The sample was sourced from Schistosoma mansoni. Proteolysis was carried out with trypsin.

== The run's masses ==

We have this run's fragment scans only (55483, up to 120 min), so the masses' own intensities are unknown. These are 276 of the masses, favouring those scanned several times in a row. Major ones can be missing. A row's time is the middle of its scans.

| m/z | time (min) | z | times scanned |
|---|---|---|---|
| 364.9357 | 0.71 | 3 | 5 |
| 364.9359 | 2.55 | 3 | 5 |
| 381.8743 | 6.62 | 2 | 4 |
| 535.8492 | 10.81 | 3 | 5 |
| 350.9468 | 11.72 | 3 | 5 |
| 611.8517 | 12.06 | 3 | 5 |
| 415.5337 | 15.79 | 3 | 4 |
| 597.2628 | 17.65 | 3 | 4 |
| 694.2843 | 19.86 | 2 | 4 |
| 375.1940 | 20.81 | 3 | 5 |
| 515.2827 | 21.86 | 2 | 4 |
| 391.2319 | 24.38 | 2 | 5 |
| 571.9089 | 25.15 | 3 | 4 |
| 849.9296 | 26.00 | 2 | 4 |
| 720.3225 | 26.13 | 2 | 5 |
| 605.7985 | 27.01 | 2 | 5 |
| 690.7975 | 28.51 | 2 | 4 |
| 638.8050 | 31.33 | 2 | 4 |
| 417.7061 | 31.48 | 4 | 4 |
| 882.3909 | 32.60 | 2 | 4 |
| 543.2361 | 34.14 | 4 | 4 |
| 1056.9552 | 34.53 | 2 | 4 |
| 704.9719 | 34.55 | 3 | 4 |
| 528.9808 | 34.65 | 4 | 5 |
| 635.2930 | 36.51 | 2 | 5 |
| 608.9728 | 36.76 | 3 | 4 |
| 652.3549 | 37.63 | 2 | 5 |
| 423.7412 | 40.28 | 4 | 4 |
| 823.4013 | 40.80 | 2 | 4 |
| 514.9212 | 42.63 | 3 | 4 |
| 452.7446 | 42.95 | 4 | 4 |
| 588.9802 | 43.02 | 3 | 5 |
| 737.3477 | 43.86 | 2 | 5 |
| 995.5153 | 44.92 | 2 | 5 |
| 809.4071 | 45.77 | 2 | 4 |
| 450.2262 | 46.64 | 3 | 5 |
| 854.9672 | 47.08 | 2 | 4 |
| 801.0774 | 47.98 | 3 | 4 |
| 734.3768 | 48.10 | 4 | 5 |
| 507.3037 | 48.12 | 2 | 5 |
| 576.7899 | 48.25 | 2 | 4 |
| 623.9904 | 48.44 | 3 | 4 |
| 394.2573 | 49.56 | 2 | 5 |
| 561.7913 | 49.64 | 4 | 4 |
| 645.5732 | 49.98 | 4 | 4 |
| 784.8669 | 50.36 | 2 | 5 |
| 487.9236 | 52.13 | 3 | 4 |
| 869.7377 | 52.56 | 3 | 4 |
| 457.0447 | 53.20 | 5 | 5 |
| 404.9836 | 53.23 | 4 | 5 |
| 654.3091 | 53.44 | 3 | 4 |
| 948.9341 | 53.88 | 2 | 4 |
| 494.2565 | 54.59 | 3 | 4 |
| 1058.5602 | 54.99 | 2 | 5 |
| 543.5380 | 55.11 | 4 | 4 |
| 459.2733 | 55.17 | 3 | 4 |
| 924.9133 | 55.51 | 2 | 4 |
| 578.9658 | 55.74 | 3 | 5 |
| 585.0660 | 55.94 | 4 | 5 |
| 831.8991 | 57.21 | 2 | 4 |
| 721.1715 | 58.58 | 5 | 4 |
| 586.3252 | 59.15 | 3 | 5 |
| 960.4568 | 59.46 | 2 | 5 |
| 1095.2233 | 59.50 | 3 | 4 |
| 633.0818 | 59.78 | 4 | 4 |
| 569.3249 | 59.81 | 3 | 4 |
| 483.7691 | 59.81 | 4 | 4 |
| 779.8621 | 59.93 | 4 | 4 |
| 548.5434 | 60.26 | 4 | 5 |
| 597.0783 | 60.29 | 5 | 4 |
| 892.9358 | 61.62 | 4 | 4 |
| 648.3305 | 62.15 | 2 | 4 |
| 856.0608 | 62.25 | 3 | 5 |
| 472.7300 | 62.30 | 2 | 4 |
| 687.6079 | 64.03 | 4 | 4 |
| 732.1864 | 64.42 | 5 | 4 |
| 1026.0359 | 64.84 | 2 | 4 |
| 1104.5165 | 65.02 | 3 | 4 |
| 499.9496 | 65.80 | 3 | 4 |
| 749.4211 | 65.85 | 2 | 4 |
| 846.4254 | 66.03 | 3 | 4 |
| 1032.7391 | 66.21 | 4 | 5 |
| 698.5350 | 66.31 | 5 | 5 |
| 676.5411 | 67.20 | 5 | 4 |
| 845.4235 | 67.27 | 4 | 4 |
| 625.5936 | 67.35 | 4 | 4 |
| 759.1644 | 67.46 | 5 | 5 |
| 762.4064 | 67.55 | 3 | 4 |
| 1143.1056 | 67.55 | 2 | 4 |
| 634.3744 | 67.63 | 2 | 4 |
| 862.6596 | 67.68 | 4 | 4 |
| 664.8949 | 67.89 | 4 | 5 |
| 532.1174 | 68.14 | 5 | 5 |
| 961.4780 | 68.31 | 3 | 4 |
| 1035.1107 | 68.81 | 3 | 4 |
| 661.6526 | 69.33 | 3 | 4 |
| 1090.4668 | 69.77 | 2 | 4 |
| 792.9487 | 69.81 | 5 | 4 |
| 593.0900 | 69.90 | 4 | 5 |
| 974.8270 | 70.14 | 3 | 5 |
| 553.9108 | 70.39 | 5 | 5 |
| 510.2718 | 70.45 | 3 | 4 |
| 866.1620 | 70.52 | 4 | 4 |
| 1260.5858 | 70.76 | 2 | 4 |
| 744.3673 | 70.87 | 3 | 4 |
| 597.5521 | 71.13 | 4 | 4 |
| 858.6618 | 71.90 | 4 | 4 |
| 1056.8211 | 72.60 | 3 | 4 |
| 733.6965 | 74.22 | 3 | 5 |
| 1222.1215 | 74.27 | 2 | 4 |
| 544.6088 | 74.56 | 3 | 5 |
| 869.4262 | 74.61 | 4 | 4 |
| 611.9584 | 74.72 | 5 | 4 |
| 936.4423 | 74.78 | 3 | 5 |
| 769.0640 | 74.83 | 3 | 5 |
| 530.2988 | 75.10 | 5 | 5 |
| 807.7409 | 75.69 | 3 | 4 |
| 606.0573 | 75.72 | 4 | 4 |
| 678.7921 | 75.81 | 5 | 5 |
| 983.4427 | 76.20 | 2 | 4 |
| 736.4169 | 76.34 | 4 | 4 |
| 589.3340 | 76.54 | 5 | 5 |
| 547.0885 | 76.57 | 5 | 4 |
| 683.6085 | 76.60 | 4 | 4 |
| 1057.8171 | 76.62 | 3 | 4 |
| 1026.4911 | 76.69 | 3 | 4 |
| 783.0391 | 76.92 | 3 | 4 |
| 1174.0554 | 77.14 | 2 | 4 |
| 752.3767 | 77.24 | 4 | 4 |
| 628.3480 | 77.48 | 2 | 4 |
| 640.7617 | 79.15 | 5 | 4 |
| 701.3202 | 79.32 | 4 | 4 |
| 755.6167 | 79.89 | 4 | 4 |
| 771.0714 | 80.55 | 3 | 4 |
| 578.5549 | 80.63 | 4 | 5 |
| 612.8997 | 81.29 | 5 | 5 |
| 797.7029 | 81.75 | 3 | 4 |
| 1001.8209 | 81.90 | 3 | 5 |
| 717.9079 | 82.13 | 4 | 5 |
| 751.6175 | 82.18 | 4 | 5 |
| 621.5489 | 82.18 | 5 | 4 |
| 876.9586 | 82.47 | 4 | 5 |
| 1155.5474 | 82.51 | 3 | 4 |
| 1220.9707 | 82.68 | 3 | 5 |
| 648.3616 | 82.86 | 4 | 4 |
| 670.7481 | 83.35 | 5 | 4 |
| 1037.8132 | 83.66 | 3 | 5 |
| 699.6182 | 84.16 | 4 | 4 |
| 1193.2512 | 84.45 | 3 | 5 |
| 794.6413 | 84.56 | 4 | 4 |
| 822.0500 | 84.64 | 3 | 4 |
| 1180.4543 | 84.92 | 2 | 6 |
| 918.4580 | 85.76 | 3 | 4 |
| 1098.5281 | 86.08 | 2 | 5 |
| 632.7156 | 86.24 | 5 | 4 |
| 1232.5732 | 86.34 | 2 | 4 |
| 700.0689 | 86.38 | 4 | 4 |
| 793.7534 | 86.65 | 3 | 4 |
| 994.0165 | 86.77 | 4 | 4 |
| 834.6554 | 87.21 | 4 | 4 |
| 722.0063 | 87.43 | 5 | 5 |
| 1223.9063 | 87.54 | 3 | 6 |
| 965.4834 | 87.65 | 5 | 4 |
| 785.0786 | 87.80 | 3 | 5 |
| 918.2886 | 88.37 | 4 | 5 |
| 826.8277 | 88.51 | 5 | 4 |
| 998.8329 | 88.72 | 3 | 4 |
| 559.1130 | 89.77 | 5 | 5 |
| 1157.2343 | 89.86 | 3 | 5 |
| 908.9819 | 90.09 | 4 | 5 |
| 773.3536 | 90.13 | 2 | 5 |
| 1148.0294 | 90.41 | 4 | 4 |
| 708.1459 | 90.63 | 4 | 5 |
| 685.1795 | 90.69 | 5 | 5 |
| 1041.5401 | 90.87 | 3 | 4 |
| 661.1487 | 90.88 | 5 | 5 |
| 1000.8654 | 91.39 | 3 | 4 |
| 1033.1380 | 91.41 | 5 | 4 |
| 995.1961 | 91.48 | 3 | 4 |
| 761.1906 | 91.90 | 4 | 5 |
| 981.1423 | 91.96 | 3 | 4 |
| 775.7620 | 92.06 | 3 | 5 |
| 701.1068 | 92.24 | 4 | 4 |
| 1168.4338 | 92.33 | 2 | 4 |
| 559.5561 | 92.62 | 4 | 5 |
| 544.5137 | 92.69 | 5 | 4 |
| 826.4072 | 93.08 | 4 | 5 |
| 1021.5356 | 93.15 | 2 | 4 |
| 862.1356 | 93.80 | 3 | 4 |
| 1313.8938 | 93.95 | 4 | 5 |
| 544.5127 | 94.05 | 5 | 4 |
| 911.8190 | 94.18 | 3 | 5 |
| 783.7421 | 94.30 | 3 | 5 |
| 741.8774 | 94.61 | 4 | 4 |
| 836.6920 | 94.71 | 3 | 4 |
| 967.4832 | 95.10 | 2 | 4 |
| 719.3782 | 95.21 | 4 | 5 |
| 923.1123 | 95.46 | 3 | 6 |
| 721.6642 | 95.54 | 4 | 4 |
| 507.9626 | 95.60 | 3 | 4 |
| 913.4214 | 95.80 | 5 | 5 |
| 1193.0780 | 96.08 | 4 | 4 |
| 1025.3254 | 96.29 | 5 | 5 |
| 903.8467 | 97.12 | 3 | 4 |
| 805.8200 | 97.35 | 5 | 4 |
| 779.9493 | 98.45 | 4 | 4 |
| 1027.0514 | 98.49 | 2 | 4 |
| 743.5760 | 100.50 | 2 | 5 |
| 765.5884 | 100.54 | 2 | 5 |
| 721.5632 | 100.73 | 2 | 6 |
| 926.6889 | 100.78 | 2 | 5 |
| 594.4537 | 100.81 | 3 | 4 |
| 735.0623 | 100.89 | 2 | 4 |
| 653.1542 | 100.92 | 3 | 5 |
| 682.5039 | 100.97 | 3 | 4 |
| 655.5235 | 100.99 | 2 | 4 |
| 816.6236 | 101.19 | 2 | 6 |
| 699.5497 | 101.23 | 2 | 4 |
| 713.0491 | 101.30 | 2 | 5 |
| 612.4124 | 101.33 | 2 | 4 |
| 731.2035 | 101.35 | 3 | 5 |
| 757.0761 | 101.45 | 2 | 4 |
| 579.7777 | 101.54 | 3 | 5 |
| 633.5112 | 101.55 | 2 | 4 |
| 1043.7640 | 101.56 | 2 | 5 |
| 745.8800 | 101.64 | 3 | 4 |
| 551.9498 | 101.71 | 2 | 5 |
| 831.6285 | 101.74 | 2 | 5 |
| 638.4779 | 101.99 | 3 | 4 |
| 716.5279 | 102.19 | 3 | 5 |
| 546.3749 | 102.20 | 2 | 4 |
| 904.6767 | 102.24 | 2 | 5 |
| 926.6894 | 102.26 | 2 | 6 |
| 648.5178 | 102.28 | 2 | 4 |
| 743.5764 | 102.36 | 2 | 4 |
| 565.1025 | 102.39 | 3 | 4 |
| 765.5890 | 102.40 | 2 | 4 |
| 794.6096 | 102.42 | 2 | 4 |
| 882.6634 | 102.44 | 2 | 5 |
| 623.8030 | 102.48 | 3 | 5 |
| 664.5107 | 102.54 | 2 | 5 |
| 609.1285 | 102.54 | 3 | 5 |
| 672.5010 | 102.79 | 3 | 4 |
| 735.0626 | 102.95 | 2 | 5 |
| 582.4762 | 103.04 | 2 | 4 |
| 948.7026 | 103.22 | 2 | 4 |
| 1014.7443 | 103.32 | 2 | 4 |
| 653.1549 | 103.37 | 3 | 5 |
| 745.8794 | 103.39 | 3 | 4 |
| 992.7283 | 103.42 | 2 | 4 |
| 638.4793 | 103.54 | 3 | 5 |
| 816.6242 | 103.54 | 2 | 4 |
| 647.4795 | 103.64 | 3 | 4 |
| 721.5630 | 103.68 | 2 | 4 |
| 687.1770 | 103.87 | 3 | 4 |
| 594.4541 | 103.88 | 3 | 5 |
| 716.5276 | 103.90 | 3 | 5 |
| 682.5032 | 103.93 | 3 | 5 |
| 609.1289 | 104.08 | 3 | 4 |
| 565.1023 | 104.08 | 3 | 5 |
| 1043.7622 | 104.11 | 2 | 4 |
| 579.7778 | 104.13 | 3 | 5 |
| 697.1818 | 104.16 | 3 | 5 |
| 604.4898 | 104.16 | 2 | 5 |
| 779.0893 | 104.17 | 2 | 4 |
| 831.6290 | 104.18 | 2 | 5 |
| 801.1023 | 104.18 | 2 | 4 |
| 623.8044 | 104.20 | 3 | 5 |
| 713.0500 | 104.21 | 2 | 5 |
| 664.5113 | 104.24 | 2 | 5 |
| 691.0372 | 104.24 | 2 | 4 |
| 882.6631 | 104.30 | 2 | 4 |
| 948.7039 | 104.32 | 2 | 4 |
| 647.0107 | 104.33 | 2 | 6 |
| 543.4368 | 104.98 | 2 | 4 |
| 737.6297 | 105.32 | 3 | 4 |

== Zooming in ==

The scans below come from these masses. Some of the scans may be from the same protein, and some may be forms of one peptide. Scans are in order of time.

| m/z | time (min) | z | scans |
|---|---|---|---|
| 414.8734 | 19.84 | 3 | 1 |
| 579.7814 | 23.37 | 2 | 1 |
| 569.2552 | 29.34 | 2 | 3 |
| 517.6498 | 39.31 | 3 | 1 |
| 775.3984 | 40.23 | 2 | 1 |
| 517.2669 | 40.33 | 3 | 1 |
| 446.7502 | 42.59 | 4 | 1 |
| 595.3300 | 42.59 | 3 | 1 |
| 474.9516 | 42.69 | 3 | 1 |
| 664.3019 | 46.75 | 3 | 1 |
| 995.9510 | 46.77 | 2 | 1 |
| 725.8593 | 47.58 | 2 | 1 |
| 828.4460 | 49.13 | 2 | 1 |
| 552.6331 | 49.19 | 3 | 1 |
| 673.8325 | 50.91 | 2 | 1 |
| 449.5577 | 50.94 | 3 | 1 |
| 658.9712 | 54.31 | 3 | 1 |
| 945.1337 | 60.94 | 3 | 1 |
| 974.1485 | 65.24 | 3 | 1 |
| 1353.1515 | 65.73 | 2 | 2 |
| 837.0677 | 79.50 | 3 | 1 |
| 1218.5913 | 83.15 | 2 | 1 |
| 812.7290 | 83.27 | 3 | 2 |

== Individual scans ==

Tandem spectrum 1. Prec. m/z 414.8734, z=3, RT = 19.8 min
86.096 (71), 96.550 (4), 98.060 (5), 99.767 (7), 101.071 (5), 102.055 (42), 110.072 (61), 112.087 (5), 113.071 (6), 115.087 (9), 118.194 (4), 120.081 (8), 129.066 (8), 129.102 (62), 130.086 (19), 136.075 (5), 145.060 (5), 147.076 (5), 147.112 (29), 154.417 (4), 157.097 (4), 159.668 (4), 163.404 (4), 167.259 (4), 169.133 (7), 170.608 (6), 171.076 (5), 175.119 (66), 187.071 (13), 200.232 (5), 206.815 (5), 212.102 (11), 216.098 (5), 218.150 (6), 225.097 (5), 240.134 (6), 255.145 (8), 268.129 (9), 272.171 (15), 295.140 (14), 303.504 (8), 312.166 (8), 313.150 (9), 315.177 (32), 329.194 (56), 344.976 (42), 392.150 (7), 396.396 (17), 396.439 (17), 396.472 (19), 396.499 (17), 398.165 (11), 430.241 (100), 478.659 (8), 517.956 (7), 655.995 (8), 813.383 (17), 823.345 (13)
Explained peaks:
immonium E: 102.055
immonium R-NH3: 112.087
a2: 169.133
y1: 175.119
internal-AGS: 216.098
y2-NH3: 255.145
y2: 272.171
internal-PNT-H2O: 295.140
y3-NH3: 312.166
internal-PNT: 313.150
y3: 329.194
y4: 430.241
First choice: VPNTAGSGETGPR - 0.90
From: Calcium-transporting ATPase (A0A5K4EN06)

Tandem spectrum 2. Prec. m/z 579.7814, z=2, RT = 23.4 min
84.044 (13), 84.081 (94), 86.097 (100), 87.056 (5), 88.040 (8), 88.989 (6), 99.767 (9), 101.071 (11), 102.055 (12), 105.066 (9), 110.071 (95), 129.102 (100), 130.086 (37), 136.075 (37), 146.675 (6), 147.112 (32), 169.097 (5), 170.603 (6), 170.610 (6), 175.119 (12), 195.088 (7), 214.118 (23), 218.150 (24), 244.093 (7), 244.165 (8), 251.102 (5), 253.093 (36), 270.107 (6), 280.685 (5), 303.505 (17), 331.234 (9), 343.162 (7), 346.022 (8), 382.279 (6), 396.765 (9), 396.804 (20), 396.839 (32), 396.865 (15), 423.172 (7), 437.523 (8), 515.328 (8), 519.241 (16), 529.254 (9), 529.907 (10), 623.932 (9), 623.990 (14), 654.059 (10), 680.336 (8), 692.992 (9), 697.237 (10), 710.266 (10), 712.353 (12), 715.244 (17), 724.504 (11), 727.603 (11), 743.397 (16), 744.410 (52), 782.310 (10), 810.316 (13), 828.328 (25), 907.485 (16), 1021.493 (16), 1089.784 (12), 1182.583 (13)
Explained peaks:
immonium K-NH3: 84.081
immonium L/I: 86.097
immonium N: 87.056
immonium D: 88.040
immonium H: 110.071
y1-H2O: 129.102
y1-NH3: 130.086
y1: 147.112
y2: 218.150
b2: 253.093
y3: 331.234
b6-H2O: 697.237
b6: 715.244
b7-H2O: 810.316
b7: 828.328
y9: 1021.493
First choice: HDTC(cam)NSLLAK - 0.99
From: G_PROTEIN_RECEP_F2_4 domain-containing protein (A0A3Q0KTI4)

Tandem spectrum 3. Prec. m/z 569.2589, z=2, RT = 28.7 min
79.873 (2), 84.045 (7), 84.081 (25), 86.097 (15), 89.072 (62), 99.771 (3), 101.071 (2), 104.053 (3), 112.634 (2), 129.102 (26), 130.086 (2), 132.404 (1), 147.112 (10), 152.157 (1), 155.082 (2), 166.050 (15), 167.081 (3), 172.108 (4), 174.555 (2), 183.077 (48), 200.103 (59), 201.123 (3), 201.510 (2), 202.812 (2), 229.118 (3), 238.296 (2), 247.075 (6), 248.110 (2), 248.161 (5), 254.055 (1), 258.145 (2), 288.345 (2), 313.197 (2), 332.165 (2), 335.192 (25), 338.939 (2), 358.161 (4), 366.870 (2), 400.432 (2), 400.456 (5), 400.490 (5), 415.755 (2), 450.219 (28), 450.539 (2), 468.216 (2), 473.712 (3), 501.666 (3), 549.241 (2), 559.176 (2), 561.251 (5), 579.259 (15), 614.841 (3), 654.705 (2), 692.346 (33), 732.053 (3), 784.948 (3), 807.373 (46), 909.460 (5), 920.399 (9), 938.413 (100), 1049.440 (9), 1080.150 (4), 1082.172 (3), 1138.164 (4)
Explained peaks:
immonium E-H2O: 84.045
immonium K-NH3: 84.081
immonium L/I: 86.097
immonium Q: 101.071
immonium M: 104.053
y1-H2O: 129.102
y1-NH3: 130.086
y1: 147.112
a2: 172.108
b2-NH3: 183.077
b2: 200.103
internal-DL-CO: 201.123
internal-DL: 229.118
internal-MD: 247.075
y2: 248.161
y3: 335.192
internal-DLE: 358.161
y4: 450.219
y5-H2O: 561.251
y5: 579.259
y6: 692.346
y7: 807.373
y8-H2O: 920.399
y8: 938.413
y9-NH3: 1049.440
First choice: AQMDLEDSTK - 0.99
From: Calcium-transporting ATPase (A0A5K4EN06)

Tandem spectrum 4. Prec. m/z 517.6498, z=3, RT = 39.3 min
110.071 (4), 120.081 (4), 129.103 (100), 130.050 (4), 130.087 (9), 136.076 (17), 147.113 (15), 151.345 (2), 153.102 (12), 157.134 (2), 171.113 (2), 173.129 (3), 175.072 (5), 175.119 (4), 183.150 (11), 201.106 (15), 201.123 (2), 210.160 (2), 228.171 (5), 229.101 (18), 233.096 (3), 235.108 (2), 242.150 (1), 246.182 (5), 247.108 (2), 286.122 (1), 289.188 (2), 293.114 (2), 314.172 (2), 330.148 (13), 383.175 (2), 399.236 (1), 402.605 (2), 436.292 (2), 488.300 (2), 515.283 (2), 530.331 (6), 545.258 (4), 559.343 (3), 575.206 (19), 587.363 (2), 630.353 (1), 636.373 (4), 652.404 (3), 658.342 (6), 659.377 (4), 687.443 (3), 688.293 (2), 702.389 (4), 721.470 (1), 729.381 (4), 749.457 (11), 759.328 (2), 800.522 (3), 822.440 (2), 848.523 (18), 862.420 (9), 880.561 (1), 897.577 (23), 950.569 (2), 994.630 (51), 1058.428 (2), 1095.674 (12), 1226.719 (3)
Explained peaks:
y1-H2O: 129.103
y1-NH3: 130.087
y1: 147.113
b2-H2O: 210.160
b2: 228.171
y2: 246.182
internal-AEI: 314.172
internal-PMT: 330.148
internal-PPLK: 436.292
y4: 488.300
y5: 559.343
internal-PPLKAE: 636.373
internal-PLKAEI: 652.404
y6: 687.443
y7: 800.522
y8-NH3: 880.561
y8: 897.577
y9: 994.630
y10: 1095.674
y11: 1226.719
First choice: KVPMTPPLKAEIVK - 0.99
From: Calcium-transporting ATPase (A0A5K4EN06)

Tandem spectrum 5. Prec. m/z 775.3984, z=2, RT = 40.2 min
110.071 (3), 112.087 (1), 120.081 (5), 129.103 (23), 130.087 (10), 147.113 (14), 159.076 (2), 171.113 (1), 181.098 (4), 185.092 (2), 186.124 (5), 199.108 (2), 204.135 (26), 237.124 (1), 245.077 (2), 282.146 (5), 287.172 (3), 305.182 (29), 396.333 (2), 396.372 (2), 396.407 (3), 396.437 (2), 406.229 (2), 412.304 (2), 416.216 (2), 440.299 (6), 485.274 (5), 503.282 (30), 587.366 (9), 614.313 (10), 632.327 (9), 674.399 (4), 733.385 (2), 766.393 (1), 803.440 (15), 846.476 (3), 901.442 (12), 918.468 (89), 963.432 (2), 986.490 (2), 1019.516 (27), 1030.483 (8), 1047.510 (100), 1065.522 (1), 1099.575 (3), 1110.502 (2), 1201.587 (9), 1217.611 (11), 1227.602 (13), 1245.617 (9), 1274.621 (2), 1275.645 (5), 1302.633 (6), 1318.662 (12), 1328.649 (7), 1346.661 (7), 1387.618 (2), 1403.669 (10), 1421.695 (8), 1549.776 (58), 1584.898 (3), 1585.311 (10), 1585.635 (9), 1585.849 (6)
Explained peaks:
immonium R-NH3: 112.087
immonium F: 120.081
y1-H2O: 129.103
y1-NH3: 130.087
y1: 147.113
internal-TG: 159.076
internal-IG: 171.113
internal-PT-H2O: 181.098
y2-H2O: 186.124
internal-PT: 199.108
y2: 204.135
internal-ED: 245.077
y3-H2O: 287.172
y3: 305.182
y4: 406.229
a4: 412.304
b4: 440.299
y5-H2O: 485.274
y5: 503.282
b5: 587.366
y6-H2O: 614.313
y6: 632.327
b6: 674.399
parent-H2O++: 766.393
b7: 803.440
b8-NH3: 901.442
b8: 918.468
y9: 963.432
a9: 1019.516
b9-NH3: 1030.483
b9: 1047.510
y10: 1110.502
a11: 1217.611
b11-H2O: 1227.602
b11: 1245.617
a12: 1318.662
b12-H2O: 1328.649
b12: 1346.661
b13: 1403.669
parent: 1549.776
First choice: RIGIFSEDEPTTGK - 0.99
From: Calcium-transporting ATPase (A0A5K4EN06)

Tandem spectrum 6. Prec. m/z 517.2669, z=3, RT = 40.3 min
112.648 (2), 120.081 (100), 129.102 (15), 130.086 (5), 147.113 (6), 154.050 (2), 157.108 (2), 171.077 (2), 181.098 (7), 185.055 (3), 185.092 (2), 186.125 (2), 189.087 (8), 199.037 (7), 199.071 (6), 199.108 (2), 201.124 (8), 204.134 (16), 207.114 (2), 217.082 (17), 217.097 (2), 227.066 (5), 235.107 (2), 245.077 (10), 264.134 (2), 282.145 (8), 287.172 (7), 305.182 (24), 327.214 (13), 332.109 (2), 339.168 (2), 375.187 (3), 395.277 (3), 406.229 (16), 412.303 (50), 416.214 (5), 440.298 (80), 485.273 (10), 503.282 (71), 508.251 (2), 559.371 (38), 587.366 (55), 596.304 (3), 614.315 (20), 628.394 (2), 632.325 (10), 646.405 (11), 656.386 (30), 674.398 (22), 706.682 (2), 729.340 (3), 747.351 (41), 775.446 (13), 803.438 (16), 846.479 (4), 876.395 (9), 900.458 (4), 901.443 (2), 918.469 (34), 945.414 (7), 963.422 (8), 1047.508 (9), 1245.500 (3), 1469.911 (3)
The same neutral mass as scan 5, in a different charge state and at about the same time. Shared peaks include that scan's b9, y1, y2, y3, y4, y5, y6 and y9.
Explained peaks:
immonium F: 120.081
y1-H2O: 129.102
y1-NH3: 130.086
y1: 147.113
internal-PT-H2O: 181.098
y2-H2O: 186.125
internal-SE-CO: 189.087
internal-SE-H2O: 199.071
internal-PT: 199.108
y2: 204.134
internal-FS-CO: 207.114
internal-SE: 217.082
internal-FS-H2O: 217.097
internal-ED-H2O: 227.066
internal-FS: 235.107
internal-ED: 245.077
y3-H2O: 287.172
y3: 305.182
b3: 327.214
internal-SED: 332.109
y4: 406.229
a4: 412.303
b4: 440.298
y5-H2O: 485.273
y5: 503.282
a5: 559.371
b5: 587.366
y6-H2O: 614.315
y6: 632.325
a6: 646.405
b6-H2O: 656.386
b6: 674.398
y7-H2O: 729.340
y7: 747.351
a7: 775.446
b7: 803.438
y8: 876.395
b8-H2O: 900.458
b8-NH3: 901.443
b8: 918.469
y9-H2O: 945.414
y9: 963.422
b9: 1047.508
First choice: RIGIFSEDEPTTGK - 0.99
From: Calcium-transporting ATPase (A0A5K4EN06)

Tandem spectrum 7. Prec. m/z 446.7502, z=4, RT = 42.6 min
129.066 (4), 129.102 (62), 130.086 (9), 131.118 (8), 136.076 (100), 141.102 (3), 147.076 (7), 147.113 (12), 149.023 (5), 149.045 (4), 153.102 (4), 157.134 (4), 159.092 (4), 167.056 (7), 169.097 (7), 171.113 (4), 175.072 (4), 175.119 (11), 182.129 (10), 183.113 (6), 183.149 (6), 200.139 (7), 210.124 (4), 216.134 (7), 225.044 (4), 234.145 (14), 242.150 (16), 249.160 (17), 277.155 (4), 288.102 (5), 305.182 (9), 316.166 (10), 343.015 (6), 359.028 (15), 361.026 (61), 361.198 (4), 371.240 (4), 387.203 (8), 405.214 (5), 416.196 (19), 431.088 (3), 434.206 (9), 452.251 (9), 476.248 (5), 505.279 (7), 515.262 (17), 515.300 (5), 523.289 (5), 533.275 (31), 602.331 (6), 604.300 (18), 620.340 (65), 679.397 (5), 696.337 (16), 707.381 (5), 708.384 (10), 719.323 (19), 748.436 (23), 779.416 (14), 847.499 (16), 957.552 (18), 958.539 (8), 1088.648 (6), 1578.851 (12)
Explained peaks:
y1-H2O: 129.102
y1-NH3: 130.086
immonium Y: 136.076
internal-PA-CO: 141.102
y1: 147.113
internal-PA: 169.097
b2: 216.134
y2: 234.145
internal-LQ: 242.150
internal-YL-CO: 249.160
internal-YL: 277.155
y3: 305.182
internal-PAF: 316.166
internal-PAFA: 387.203
b7++: 405.214
b4-H2O: 416.196
b4: 434.206
y4: 452.251
y5-H2O: 505.279
b5-H2O: 515.262
y5: 523.289
b5: 533.275
y6-H2O: 602.331
y6: 620.340
b6: 696.337
y7: 748.436
y8: 847.499
y9-H2O: 957.552
y9-NH3: 958.539
y10: 1088.648
First choice: KSMSVYLQVKPAFASK - 0.99
From: Calcium-transporting ATPase (A0A5K4EN06)

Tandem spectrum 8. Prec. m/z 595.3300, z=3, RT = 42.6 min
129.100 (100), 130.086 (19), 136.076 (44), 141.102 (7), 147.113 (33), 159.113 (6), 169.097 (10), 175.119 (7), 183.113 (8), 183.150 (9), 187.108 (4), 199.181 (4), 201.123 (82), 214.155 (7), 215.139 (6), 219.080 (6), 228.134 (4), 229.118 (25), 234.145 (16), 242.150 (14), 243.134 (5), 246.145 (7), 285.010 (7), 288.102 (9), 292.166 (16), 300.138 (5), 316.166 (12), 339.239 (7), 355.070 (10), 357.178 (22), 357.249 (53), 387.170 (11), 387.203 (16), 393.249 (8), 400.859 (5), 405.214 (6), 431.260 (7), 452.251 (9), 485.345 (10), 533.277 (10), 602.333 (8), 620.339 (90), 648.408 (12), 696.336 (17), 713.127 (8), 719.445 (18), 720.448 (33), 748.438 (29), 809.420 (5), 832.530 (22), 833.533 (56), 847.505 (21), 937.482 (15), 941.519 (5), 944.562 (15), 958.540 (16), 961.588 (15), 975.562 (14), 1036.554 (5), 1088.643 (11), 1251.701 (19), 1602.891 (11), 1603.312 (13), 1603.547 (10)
Same neutral mass as scan 7, at another charge and at about the same time. Shared peaks include that scan's b7++, y1, y2, y4, y6, y7, y8 and y10.
Explained peaks:
y1-NH3: 130.086
immonium Y: 136.076
y1: 147.113
y2: 234.145
internal-PAF: 316.166
internal-PAFA: 387.203
b7++: 405.214
y4: 452.251
b5: 533.277
y6-H2O: 602.333
y6: 620.339
b6: 696.336
y7: 748.438
b7: 809.420
y8: 847.505
b8: 937.482
y9-NH3: 958.540
y9: 975.562
b9: 1036.554
y10: 1088.643
y11: 1251.701
First choice: KSMSVYLQVKPAFASK - 0.99
From: Calcium-transporting ATPase (A0A5K4EN06)
Probable second peptide in the scan: DLQLAYKPLK (2+), giving b2 229.118, b3 357.178, y3 357.249, y4 485.345, y5 648.408, y6 719.445, y7 832.530

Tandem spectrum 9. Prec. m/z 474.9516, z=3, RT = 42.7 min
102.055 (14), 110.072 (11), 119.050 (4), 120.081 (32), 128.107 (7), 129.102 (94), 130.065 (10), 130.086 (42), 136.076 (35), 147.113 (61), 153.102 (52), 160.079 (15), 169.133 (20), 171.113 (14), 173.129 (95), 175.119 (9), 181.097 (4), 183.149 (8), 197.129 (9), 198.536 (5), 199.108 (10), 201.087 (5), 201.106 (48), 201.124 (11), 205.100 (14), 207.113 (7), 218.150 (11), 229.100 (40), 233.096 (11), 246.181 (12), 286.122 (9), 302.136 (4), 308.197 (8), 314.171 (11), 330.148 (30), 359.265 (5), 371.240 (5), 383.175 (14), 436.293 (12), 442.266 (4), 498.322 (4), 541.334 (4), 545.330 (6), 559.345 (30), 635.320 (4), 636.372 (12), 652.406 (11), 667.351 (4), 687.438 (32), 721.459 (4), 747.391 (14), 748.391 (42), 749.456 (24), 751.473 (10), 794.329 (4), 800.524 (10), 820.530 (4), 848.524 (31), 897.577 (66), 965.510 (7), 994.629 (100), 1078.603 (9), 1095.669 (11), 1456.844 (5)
Against scan 4, this peptide measures about 128.09 Da lighter. Recurring here: that scan's y1, y2, y5, y6, y7, y8, y9 and y10.
Explained peaks:
immonium E: 102.055
y1-H2O: 129.102
y1-NH3: 130.086
y1: 147.113
a2: 169.133
b2: 197.129
y2: 246.181
internal-PPL: 308.197
internal-AEI: 314.171
internal-PMT: 330.148
y3: 359.265
internal-PPLK: 436.293
internal-LKAE: 442.266
y5-H2O: 541.334
y5: 559.345
internal-PPLKAE: 636.372
internal-PLKAEI: 652.406
y6: 687.438
y7: 800.524
y8: 897.577
y9: 994.629
y10: 1095.669
First choice: VPMTPPLKAEIVK - 0.99
From: Calcium-transporting ATPase (A0A5K4EN06)

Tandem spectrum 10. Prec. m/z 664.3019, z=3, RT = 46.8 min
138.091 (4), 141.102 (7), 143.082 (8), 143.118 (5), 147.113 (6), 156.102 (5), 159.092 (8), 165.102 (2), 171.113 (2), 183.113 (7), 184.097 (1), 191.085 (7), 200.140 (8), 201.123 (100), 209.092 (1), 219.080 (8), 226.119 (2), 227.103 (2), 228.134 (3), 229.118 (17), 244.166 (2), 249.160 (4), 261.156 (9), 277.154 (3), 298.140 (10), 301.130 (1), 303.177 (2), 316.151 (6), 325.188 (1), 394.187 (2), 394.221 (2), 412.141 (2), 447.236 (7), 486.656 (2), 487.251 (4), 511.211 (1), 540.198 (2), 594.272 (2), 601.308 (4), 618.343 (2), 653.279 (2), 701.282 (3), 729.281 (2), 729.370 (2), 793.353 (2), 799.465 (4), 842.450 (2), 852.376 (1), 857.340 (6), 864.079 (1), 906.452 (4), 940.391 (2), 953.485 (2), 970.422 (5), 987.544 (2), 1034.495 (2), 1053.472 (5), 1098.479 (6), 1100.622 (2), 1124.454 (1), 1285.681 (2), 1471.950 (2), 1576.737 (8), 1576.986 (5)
Explained peaks:
y1: 147.113
immonium W: 159.092
internal-SM-CO: 191.085
a2: 201.123
internal-SM: 219.080
b2: 229.118
y2: 261.156
b3-H2O: 298.140
internal-WN: 301.130
b3: 316.151
internal-C(cam)NH: 412.141
y3: 447.236
internal-VC(cam)NH: 511.211
internal-C(cam)NHQ: 540.198
y4: 594.272
y5-CH4SO: 601.308
y6-CH4SO: 729.370
y7-CH4SO: 842.450
y7: 906.452
First choice: DLSMVC(cam)NHQIQAM(ox)WNK - 0.99
From: Calcium-transporting ATPase (A0A5K4EN06)

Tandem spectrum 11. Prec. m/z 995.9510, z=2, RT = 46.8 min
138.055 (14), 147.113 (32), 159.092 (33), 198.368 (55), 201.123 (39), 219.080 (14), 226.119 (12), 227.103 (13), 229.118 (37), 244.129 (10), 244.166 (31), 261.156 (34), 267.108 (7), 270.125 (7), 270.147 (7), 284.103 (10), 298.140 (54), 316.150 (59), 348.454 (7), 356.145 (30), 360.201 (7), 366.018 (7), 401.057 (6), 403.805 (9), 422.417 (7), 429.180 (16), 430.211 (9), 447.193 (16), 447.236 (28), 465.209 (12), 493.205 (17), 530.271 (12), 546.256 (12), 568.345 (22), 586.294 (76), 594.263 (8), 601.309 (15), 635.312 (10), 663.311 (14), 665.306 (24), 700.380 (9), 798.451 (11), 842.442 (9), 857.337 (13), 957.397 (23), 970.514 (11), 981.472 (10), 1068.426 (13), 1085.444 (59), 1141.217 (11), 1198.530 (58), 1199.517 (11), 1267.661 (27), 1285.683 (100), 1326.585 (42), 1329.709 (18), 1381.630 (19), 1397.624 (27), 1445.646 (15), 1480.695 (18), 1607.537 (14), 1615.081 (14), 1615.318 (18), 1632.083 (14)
Same neutral mass as scan 10, at another charge and at about the same time. The peaks in common include that scan's b2, b3, y1, y2, y3 and y4.
Explained peaks:
y1: 147.113
immonium W: 159.092
a2: 201.123
internal-SM: 219.080
b2: 229.118
y2-NH3: 244.129
y2: 261.156
b3-H2O: 298.140
b3: 316.150
b4-H2O: 429.180
y3-NH3: 430.211
b4: 447.193
y3: 447.236
y4-CH4SO: 530.271
b5: 546.256
y9++: 586.294
y4: 594.263
y5-CH4SO: 601.309
y5: 665.306
b8: 957.397
y8-CH4SO: 970.514
b9-NH3: 1068.426
b9: 1085.444
b10: 1198.530
b11: 1326.585
b12: 1397.624
y11: 1445.646
First choice: DLSMVC(cam)NHQIQAM(ox)WNK - 0.99
From: Calcium-transporting ATPase (A0A5K4EN06)

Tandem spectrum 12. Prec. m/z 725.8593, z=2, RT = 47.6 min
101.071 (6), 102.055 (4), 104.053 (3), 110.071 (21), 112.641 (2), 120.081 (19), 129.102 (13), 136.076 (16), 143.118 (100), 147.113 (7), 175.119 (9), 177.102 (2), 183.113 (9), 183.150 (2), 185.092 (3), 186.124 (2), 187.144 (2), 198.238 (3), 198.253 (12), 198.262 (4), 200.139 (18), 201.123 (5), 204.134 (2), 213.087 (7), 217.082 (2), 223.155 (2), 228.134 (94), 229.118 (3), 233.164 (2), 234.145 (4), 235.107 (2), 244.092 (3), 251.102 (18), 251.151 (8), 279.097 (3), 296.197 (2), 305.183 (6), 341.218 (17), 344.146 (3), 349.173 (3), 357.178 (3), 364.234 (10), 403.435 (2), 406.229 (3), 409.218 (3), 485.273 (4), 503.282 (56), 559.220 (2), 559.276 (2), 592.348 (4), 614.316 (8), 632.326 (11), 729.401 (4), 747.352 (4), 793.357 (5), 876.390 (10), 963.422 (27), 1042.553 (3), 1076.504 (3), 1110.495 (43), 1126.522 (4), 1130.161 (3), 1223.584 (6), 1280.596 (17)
Relative to scan 6, the neutral mass is about 99.07 Da lighter. Shared peaks include scan 6's y2, y3, y4, y5, y6, y7, y8 and y9. Shifted by that mass: scan 6's b3 to 228.134 (b2 here), b4 to 341.218 (b3 here).
Explained peaks:
immonium E: 102.055
immonium F: 120.081
y1-H2O: 129.102
a1: 143.118
y1: 147.113
y2-H2O: 186.124
a2: 200.139
y2: 204.134
internal-SE: 217.082
b2: 228.134
internal-FS: 235.107
y3: 305.183
b3: 341.218
internal-PTTG: 357.178
y4: 406.229
y5-H2O: 485.273
y5: 503.282
y6-H2O: 614.316
y6: 632.326
y7: 747.352
y8: 876.390
y9: 963.422
y10: 1110.495
y11: 1223.584
y12: 1280.596
First choice: (cam)-IGIFSEDEPTTGK - 0.85
From: Calcium-transporting ATPase (A0A5K4EN06)

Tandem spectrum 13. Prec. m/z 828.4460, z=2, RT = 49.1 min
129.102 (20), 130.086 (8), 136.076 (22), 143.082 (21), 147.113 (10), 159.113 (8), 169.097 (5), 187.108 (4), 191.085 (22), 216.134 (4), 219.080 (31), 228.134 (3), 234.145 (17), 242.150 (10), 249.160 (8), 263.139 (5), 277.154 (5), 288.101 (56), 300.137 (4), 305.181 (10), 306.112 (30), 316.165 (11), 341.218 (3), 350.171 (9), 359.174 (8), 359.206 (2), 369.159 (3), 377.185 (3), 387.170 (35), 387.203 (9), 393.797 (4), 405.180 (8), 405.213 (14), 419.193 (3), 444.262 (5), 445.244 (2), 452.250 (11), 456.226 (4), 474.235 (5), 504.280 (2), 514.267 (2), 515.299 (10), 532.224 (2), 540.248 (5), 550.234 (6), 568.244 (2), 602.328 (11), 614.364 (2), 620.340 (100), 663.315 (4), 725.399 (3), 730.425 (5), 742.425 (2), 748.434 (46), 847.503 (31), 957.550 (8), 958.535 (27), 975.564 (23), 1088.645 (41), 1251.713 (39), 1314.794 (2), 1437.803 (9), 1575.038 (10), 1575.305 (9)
Compared with scan 8, the neutral mass is about 128.09 Da lighter. Recurring here: scan 8's y2, y4, y6, y7, y8, y9, y10 and y11. Shifted by that mass: that scan's b5 to 405.180 (b4 here), b6 to 568.244 (b5 here).
Explained peaks:
y1-H2O: 129.102
y1-NH3: 130.086
immonium Y: 136.076
y1: 147.113
internal-SV-CO: 159.113
internal-PA: 169.097
internal-SV: 187.108
a2: 191.085
y2-H2O: 216.134
b2: 219.080
internal-QV: 228.134
y2: 234.145
internal-LQ: 242.150
internal-YL-CO: 249.160
internal-VY: 263.139
internal-YL: 277.154
b3-H2O: 288.101
y3: 305.181
b3: 306.112
internal-PAF: 316.165
internal-LQV: 341.218
internal-SVY: 350.171
a4: 377.185
b4-H2O: 387.170
internal-PAFA: 387.203
b4: 405.180
internal-YLQ: 405.213
internal-KPAF: 444.262
y4: 452.250
internal-PAFAS: 474.235
internal-VYLQ: 504.280
a5: 540.248
b5-H2O: 550.234
b5: 568.244
y6-H2O: 602.328
y6: 620.340
b6-H2O: 663.315
y7-H2O: 730.425
y7: 748.434
y8: 847.503
y9-H2O: 957.550
y9-NH3: 958.535
y9: 975.564
y10: 1088.645
y11: 1251.713
y13: 1437.803
First choice: SMSVYLQVKPAFASK - 0.99
From: Calcium-transporting ATPase (A0A5K4EN06)

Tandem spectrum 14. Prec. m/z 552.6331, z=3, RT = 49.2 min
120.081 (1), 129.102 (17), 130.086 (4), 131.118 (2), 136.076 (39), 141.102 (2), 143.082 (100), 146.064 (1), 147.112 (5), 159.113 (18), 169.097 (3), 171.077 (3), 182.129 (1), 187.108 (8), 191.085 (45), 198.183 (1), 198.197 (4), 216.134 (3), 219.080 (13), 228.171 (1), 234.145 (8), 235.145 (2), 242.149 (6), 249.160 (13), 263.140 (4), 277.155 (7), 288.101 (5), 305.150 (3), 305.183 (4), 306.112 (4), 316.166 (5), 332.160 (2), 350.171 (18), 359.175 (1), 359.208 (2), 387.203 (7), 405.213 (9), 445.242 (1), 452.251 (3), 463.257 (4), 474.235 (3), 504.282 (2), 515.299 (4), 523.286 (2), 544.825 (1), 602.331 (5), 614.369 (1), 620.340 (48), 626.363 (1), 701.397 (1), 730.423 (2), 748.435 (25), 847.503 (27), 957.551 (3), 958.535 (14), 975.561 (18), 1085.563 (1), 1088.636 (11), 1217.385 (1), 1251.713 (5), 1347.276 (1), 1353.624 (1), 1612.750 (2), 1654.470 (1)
Same neutral mass as scan 13, at another charge and at about the same time. Recurring here: that scan's y3, y4, y6, y7, y8, y9, y10 and y11.
Explained peaks:
immonium F: 120.081
y1-H2O: 129.102
y1-NH3: 130.086
immonium Y: 136.076
internal-PA-CO: 141.102
y1: 147.112
internal-SV-CO: 159.113
internal-PA: 169.097
internal-SV: 187.108
a2: 191.085
y2-H2O: 216.134
b2: 219.080
internal-VK: 228.171
y2: 234.145
internal-VY-CO: 235.145
internal-LQ: 242.149
internal-YL-CO: 249.160
internal-VY: 263.140
internal-YL: 277.155
b3-H2O: 288.101
y3: 305.183
b3: 306.112
internal-PAF: 316.166
internal-SVY-H2O: 332.160
internal-SVY: 350.171
internal-PAFA: 387.203
internal-YLQ: 405.213
y4: 452.251
internal-SVYL: 463.257
internal-PAFAS: 474.235
internal-VYLQ: 504.282
y5: 523.286
y10++: 544.825
y6-H2O: 602.331
y6: 620.340
y11++: 626.363
y7-H2O: 730.423
y7: 748.435
y8: 847.503
y9-H2O: 957.551
y9-NH3: 958.535
y9: 975.561
y10: 1088.636
y11: 1251.713
First choice: SMSVYLQVKPAFASK - 0.99
From: Calcium-transporting ATPase (A0A5K4EN06)

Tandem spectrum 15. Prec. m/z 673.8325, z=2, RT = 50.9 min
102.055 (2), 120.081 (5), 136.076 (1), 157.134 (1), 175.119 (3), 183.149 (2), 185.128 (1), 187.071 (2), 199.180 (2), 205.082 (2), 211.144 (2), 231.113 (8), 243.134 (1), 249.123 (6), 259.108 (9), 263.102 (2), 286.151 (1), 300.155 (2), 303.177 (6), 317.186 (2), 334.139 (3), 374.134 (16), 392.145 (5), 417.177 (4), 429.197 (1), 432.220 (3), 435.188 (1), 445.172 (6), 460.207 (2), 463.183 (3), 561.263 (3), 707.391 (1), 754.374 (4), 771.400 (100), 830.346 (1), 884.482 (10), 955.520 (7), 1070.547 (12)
Explained peaks:
a1: 102.055
immonium F: 120.081
internal-AL-CO: 157.134
y1: 175.119
internal-LP-CO: 183.149
internal-AL: 185.128
internal-DA: 187.071
internal-LP: 211.144
internal-IE: 243.134
a2: 249.123
b2-H2O: 259.108
internal-FD: 263.102
y2-NH3: 286.151
internal-DAL: 300.155
y2: 303.177
internal-FDA: 334.139
b3-H2O: 374.134
b3: 392.145
y3: 432.220
a4: 435.188
b4-H2O: 445.172
b4: 463.183
y4: 561.263
y6-NH3: 754.374
y6: 771.400
y7: 884.482
y8: 955.520
y9: 1070.547
First choice: EFDALPIEEQR - 0.99
From: Calcium-transporting ATPase (A0A5K4EN06)

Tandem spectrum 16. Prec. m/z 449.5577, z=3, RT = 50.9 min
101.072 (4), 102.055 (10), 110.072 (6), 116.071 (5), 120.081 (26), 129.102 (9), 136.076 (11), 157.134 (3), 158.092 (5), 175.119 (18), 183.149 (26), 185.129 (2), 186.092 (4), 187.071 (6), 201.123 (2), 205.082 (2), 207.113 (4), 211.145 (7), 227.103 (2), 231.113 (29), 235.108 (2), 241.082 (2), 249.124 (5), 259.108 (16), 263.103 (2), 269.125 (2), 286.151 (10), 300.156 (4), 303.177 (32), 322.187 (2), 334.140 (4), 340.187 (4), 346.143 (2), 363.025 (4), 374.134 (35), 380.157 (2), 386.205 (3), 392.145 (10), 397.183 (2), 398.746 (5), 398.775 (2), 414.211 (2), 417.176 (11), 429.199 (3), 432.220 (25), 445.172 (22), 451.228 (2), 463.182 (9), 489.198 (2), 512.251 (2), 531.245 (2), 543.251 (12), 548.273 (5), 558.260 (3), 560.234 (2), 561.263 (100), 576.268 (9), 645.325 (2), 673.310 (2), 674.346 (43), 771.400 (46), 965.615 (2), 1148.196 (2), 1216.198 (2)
Same neutral mass as scan 15, at another charge and at about the same time. The peaks in common include scan 15's b3, b4, y1, y2, y3, y4 and y6.
Explained peaks:
immonium Q: 101.072
a1: 102.055
immonium F: 120.081
internal-AL-CO: 157.134
y1-NH3: 158.092
y1: 175.119
internal-LP-CO: 183.149
internal-AL: 185.129
internal-DA: 187.071
internal-LP: 211.145
internal-FD-CO: 235.108
a2: 249.124
b2-H2O: 259.108
internal-FD: 263.103
y2-NH3: 286.151
internal-DAL: 300.156
y2: 303.177
internal-FDA: 334.140
internal-PIE: 340.187
b3-H2O: 374.134
y6++: 386.205
b3: 392.145
y3-H2O: 414.211
y3: 432.220
b4-H2O: 445.172
b4: 463.182
y4-H2O: 543.251
a5: 548.273
b5-H2O: 558.260
y4: 561.263
b5: 576.268
y5: 674.346
y6: 771.400
First choice: EFDALPIEEQR - 0.99
From: Calcium-transporting ATPase (A0A5K4EN06)

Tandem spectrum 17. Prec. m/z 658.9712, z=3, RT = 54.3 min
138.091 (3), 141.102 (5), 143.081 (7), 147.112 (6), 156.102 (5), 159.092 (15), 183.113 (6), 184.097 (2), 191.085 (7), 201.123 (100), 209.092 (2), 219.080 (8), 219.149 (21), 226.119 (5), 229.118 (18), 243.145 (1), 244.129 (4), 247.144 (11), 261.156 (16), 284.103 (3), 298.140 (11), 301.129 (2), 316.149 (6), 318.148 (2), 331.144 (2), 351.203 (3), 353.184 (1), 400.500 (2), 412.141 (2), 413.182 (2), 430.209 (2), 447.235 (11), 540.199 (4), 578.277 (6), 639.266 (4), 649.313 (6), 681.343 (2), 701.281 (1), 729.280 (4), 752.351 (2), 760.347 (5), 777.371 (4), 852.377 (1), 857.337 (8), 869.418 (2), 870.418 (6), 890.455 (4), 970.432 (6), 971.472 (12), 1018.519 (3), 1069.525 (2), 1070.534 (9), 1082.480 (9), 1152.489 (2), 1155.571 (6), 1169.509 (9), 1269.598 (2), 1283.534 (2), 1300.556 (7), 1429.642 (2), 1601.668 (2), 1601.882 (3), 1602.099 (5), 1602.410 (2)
Relative to scan 10, this peptide measures about 15.99 Da lighter. Shared peaks include that scan's b2, b3, y1, y2 and y3. Moved by the same mass: scan 10's y4 to 578.277, y7 to 890.455.
Explained peaks:
y1: 147.112
immonium W: 159.092
internal-SM-CO: 191.085
a2: 201.123
internal-SM: 219.080
b2: 229.118
y2-H2O: 243.145
y2-NH3: 244.129
y2: 261.156
b3-H2O: 298.140
internal-WN: 301.129
b3: 316.149
internal-SMV: 318.148
internal-QAM: 331.144
internal-C(cam)NH: 412.141
y3-NH3: 430.209
y3: 447.235
internal-C(cam)NHQ: 540.199
y4: 578.277
y5: 649.313
y6-NH3: 760.347
y6: 777.371
y7: 890.455
y8: 1018.519
y9: 1155.571
y11: 1429.642
First choice: DLSMVC(cam)NHQIQAMWNK - 0.99
From: Calcium-transporting ATPase (A0A5K4EN06)

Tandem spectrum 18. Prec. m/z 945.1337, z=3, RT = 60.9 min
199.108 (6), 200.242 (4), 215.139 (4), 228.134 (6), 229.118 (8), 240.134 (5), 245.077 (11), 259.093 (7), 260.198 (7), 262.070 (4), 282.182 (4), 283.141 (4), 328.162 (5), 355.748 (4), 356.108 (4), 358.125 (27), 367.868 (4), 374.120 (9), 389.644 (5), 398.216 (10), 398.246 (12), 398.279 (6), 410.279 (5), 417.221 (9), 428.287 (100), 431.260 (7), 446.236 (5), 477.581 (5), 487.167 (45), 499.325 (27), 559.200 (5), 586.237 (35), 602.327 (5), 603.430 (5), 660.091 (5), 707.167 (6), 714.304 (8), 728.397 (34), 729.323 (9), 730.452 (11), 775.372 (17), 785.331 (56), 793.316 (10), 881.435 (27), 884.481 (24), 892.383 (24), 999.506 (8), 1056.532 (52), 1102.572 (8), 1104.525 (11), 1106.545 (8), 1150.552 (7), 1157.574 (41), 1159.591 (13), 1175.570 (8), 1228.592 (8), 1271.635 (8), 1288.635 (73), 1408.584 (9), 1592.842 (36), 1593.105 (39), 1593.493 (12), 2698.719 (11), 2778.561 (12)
Explained peaks:
internal-VE: 229.118
internal-APA: 240.134
internal-ED: 245.077
y2: 260.198
internal-PAL: 282.182
y4: 428.287
y5: 499.325
y7: 728.397
b6: 730.452
y9: 884.481
y10: 999.506
y11: 1056.532
b9: 1102.572
y12: 1157.574
b10: 1159.591
b11-NH3: 1271.635
b11: 1288.635
First choice: KIVEFLQEDGEVSAMTGDGVNDAPALK - 0.90
From: Calcium-transporting ATPase (A0A5K4EN06)

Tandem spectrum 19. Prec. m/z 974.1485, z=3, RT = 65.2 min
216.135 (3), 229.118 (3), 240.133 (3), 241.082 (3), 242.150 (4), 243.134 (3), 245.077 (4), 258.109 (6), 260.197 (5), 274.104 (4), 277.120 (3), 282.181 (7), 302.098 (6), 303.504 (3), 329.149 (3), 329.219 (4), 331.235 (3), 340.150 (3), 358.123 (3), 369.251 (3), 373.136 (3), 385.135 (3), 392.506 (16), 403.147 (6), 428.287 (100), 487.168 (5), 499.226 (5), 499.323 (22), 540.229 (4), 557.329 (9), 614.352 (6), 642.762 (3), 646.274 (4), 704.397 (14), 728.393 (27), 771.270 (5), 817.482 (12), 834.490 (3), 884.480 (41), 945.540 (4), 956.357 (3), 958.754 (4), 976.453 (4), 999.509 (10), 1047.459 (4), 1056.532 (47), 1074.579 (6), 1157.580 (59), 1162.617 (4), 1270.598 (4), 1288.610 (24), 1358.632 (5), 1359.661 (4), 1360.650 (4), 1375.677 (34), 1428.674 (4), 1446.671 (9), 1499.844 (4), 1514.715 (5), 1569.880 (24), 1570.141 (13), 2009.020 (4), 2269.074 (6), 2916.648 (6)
Relative to scan 18, the neutral mass is about 87.04 Da heavier. Shared peaks include that scan's y2, y5, y7, y9, y10, y11 and y12. Shifted by that mass: that scan's b6 to 817.482 (b7 here), b11 to 1375.677 (b12 here).
Explained peaks:
b2: 216.135
internal-VE: 229.118
internal-APA: 240.133
internal-LQ: 242.150
internal-ED: 245.077
internal-QE: 258.109
y2: 260.197
internal-TGD: 274.104
internal-EF: 277.120
internal-PAL: 282.181
internal-EDG: 302.098
b3: 329.219
y3: 331.235
internal-QED: 373.136
b4: 428.287
y5: 499.323
b5: 557.329
y6: 614.352
b6: 704.397
y7: 728.393
b7: 817.482
y9: 884.480
b8: 945.540
y10: 999.509
y11: 1056.532
b9: 1074.579
y12: 1157.580
y13-H2O: 1270.598
y13: 1288.610
y14: 1359.661
b12: 1375.677
y15-H2O: 1428.674
First choice: SKIVEFLQEDGEVSAMTGDGVNDAPALK - 0.99
From: Calcium-transporting ATPase (A0A5K4EN06)

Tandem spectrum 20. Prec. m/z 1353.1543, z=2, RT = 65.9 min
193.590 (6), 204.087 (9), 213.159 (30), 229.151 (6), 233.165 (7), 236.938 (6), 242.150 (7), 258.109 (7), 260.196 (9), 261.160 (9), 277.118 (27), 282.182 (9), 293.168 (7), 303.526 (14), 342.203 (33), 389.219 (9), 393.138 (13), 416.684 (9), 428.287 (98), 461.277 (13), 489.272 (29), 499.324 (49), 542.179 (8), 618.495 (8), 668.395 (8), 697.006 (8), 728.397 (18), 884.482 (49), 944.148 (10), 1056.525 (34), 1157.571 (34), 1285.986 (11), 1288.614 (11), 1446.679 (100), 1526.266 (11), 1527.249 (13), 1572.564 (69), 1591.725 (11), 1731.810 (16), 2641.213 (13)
Relative to scan 18, this peptide measures about 128.09 Da lighter. Shared peaks include scan 18's y2, y4, y5, y7, y9, y11 and y12.
Explained peaks:
b2: 213.159
internal-FL-CO: 233.165
internal-LQ: 242.150
internal-QE: 258.109
y2: 260.196
internal-FL: 261.160
internal-EF: 277.118
internal-PAL: 282.182
b3: 342.203
internal-FLQ: 389.219
y4: 428.287
a4: 461.277
b4: 489.272
y5: 499.324
y7: 728.397
y9: 884.482
y11: 1056.525
y12: 1157.571
y13: 1288.614
y15: 1446.679
y18: 1731.810
First choice: IVEFLQEDGEVSAMTGDGVNDAPALK - 0.99
From: Calcium-transporting ATPase (A0A5K4EN06)

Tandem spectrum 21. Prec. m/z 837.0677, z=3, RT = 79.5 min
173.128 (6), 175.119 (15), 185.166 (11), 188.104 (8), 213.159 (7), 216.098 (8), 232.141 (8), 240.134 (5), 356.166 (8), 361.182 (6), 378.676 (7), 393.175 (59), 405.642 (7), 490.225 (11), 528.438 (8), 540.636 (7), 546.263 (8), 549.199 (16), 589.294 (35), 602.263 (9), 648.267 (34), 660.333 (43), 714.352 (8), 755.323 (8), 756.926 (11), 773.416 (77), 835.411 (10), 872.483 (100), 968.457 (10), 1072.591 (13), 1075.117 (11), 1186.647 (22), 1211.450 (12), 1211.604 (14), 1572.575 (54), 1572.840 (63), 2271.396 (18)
Explained peaks:
y1: 175.119
internal-VL-CO: 185.166
a2: 188.104
internal-VL: 213.159
b2: 216.098
y2: 232.141
y3: 361.182
y4: 490.225
b5: 549.199
y5: 589.294
b6: 648.267
y6: 660.333
y7: 773.416
y8: 872.483
y10: 1072.591
y11: 1186.647
First choice: (cam)-SAADM(ox)VLADDNFNSIVLAVEEGR - 0.75
From: Calcium-transporting ATPase (A0A5K4EN06), if the peptide is right

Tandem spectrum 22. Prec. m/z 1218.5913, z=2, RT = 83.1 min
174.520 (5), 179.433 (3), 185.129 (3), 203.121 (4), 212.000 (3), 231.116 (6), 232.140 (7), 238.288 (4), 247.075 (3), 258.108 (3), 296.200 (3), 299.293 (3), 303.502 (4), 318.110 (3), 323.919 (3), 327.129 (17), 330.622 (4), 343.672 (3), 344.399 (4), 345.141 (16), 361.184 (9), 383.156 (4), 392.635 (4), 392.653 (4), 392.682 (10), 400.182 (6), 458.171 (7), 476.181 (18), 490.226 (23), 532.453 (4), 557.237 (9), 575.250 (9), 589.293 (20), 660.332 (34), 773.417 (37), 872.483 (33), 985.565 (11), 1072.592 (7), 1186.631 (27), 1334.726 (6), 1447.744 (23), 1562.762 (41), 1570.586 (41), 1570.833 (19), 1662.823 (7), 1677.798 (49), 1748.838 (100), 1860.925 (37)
Explained peaks:
internal-LA: 185.129
internal-MV-CO: 203.121
internal-MV: 231.116
y2: 232.140
internal-DM: 247.075
internal-AAD: 258.108
internal-ADM: 318.110
b4-H2O: 327.129
b4: 345.141
y3: 361.184
b5-H2O: 458.171
b5: 476.181
y4: 490.226
b6-H2O: 557.237
b6: 575.250
y5: 589.293
y6: 660.332
y7: 773.417
y8: 872.483
y9: 985.565
y10: 1072.592
y11: 1186.631
y13: 1447.744
y14: 1562.762
y15: 1677.798
y16: 1748.838
First choice: SAADMVLADDNFNSIVLAVEEGR - 0.99
From: Calcium-transporting ATPase (A0A5K4EN06)

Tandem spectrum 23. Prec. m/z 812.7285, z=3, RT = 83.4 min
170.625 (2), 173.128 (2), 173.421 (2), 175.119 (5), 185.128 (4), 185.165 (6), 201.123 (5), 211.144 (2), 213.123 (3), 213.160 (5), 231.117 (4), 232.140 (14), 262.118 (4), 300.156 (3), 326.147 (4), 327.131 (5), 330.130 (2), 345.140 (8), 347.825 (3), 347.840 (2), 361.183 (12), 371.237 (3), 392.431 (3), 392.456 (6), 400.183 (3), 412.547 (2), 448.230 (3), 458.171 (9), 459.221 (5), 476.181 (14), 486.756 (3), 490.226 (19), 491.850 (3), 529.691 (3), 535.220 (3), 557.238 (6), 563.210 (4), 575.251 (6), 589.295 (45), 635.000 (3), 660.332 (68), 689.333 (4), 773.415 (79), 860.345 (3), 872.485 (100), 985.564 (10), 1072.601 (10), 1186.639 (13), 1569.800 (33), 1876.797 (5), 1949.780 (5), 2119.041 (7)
The same neutral mass as scan 22, at another charge and at about the same time. Recurring here: that scan's y4, y5, y6, y7, y8, y9, y10 and y11.
Explained peaks:
internal-SI-CO: 173.128
y1: 175.119
internal-LA: 185.128
internal-VL-CO: 185.165
internal-SI: 201.123
internal-VL: 213.160
internal-MV: 231.117
y2: 232.140
internal-NF: 262.118
internal-LAD: 300.156
b4-H2O: 327.131
b4: 345.140
y3: 361.183
b5-H2O: 458.171
b5: 476.181
y4: 490.226
b6-H2O: 557.238
b6: 575.251
y5: 589.295
y6: 660.332
y7: 773.415
y8: 872.485
y9: 985.564
y10: 1072.601
y11: 1186.639
First choice: SAADMVLADDNFNSIVLAVEEGR - 0.99
From: Calcium-transporting ATPase (A0A5K4EN06)

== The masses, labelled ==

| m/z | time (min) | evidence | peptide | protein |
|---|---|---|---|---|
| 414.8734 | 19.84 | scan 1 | VPNTAGSGETGPR | Calcium-transporting ATPase (A0A5K4EN06) |
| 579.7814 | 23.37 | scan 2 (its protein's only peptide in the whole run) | HDTC(cam)NSLLAK | G_PROTEIN_RECEP_F2_4 domain-containing protein (A0A3Q0KTI4) (rests on one peptide) |
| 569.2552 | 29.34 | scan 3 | AQMDLEDSTK | Calcium-transporting ATPase (A0A5K4EN06) |
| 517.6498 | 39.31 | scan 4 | KVPMTPPLKAEIVK | Calcium-transporting ATPase (A0A5K4EN06) |
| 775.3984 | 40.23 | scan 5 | RIGIFSEDEPTTGK | Calcium-transporting ATPase (A0A5K4EN06) |
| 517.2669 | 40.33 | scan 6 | RIGIFSEDEPTTGK | Calcium-transporting ATPase (A0A5K4EN06) |
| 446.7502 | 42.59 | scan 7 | KSMSVYLQVKPAFASK | Calcium-transporting ATPase (A0A5K4EN06) |
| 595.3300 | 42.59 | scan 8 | KSMSVYLQVKPAFASK | Calcium-transporting ATPase (A0A5K4EN06) |
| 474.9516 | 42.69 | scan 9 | VPMTPPLKAEIVK | Calcium-transporting ATPase (A0A5K4EN06) |
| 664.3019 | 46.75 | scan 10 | DLSMVC(cam)NHQIQAM(ox)WNK | Calcium-transporting ATPase (A0A5K4EN06) |
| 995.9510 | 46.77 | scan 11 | DLSMVC(cam)NHQIQAM(ox)WNK | Calcium-transporting ATPase (A0A5K4EN06) |
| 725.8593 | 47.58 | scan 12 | (cam)-IGIFSEDEPTTGK | Calcium-transporting ATPase (A0A5K4EN06) |
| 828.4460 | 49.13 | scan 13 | SMSVYLQVKPAFASK | Calcium-transporting ATPase (A0A5K4EN06) |
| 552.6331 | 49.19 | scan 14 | SMSVYLQVKPAFASK | Calcium-transporting ATPase (A0A5K4EN06) |
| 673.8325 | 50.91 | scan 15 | EFDALPIEEQR | Calcium-transporting ATPase (A0A5K4EN06) |
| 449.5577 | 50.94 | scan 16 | EFDALPIEEQR | Calcium-transporting ATPase (A0A5K4EN06) |
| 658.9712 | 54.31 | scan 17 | DLSMVC(cam)NHQIQAMWNK | Calcium-transporting ATPase (A0A5K4EN06) |
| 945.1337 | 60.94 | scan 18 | KIVEFLQEDGEVSAMTGDGVNDAPALK | Calcium-transporting ATPase (A0A5K4EN06) |
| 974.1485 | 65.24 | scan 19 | SKIVEFLQEDGEVSAMTGDGVNDAPALK | Calcium-transporting ATPase (A0A5K4EN06) |
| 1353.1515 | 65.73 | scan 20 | IVEFLQEDGEVSAMTGDGVNDAPALK | Calcium-transporting ATPase (A0A5K4EN06) |
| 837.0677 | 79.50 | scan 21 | (cam)-SAADM(ox)VLADDNFNSIVLAVEEGR (uncertain) | Calcium-transporting ATPase (A0A5K4EN06), if the peptide is right |
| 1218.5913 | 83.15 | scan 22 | SAADMVLADDNFNSIVLAVEEGR | Calcium-transporting ATPase (A0A5K4EN06) |
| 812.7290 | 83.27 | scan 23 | SAADMVLADDNFNSIVLAVEEGR | Calcium-transporting ATPase (A0A5K4EN06) |

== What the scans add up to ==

- Scans 1, 3, 4, 5, 6, 7, 8, 9, 10, 11, 12, 13, 14, 15, 16, 17, 18, 19, 20, 22 and 23: 14 peptides of Calcium-transporting ATPase (A0A5K4EN06). These scans cover residues 466-481, 492-520, 543-556, 583-592, 647-660, 666-676, 694-721 and 738-760 of its 1060 residues. Scan 21 may belong here too.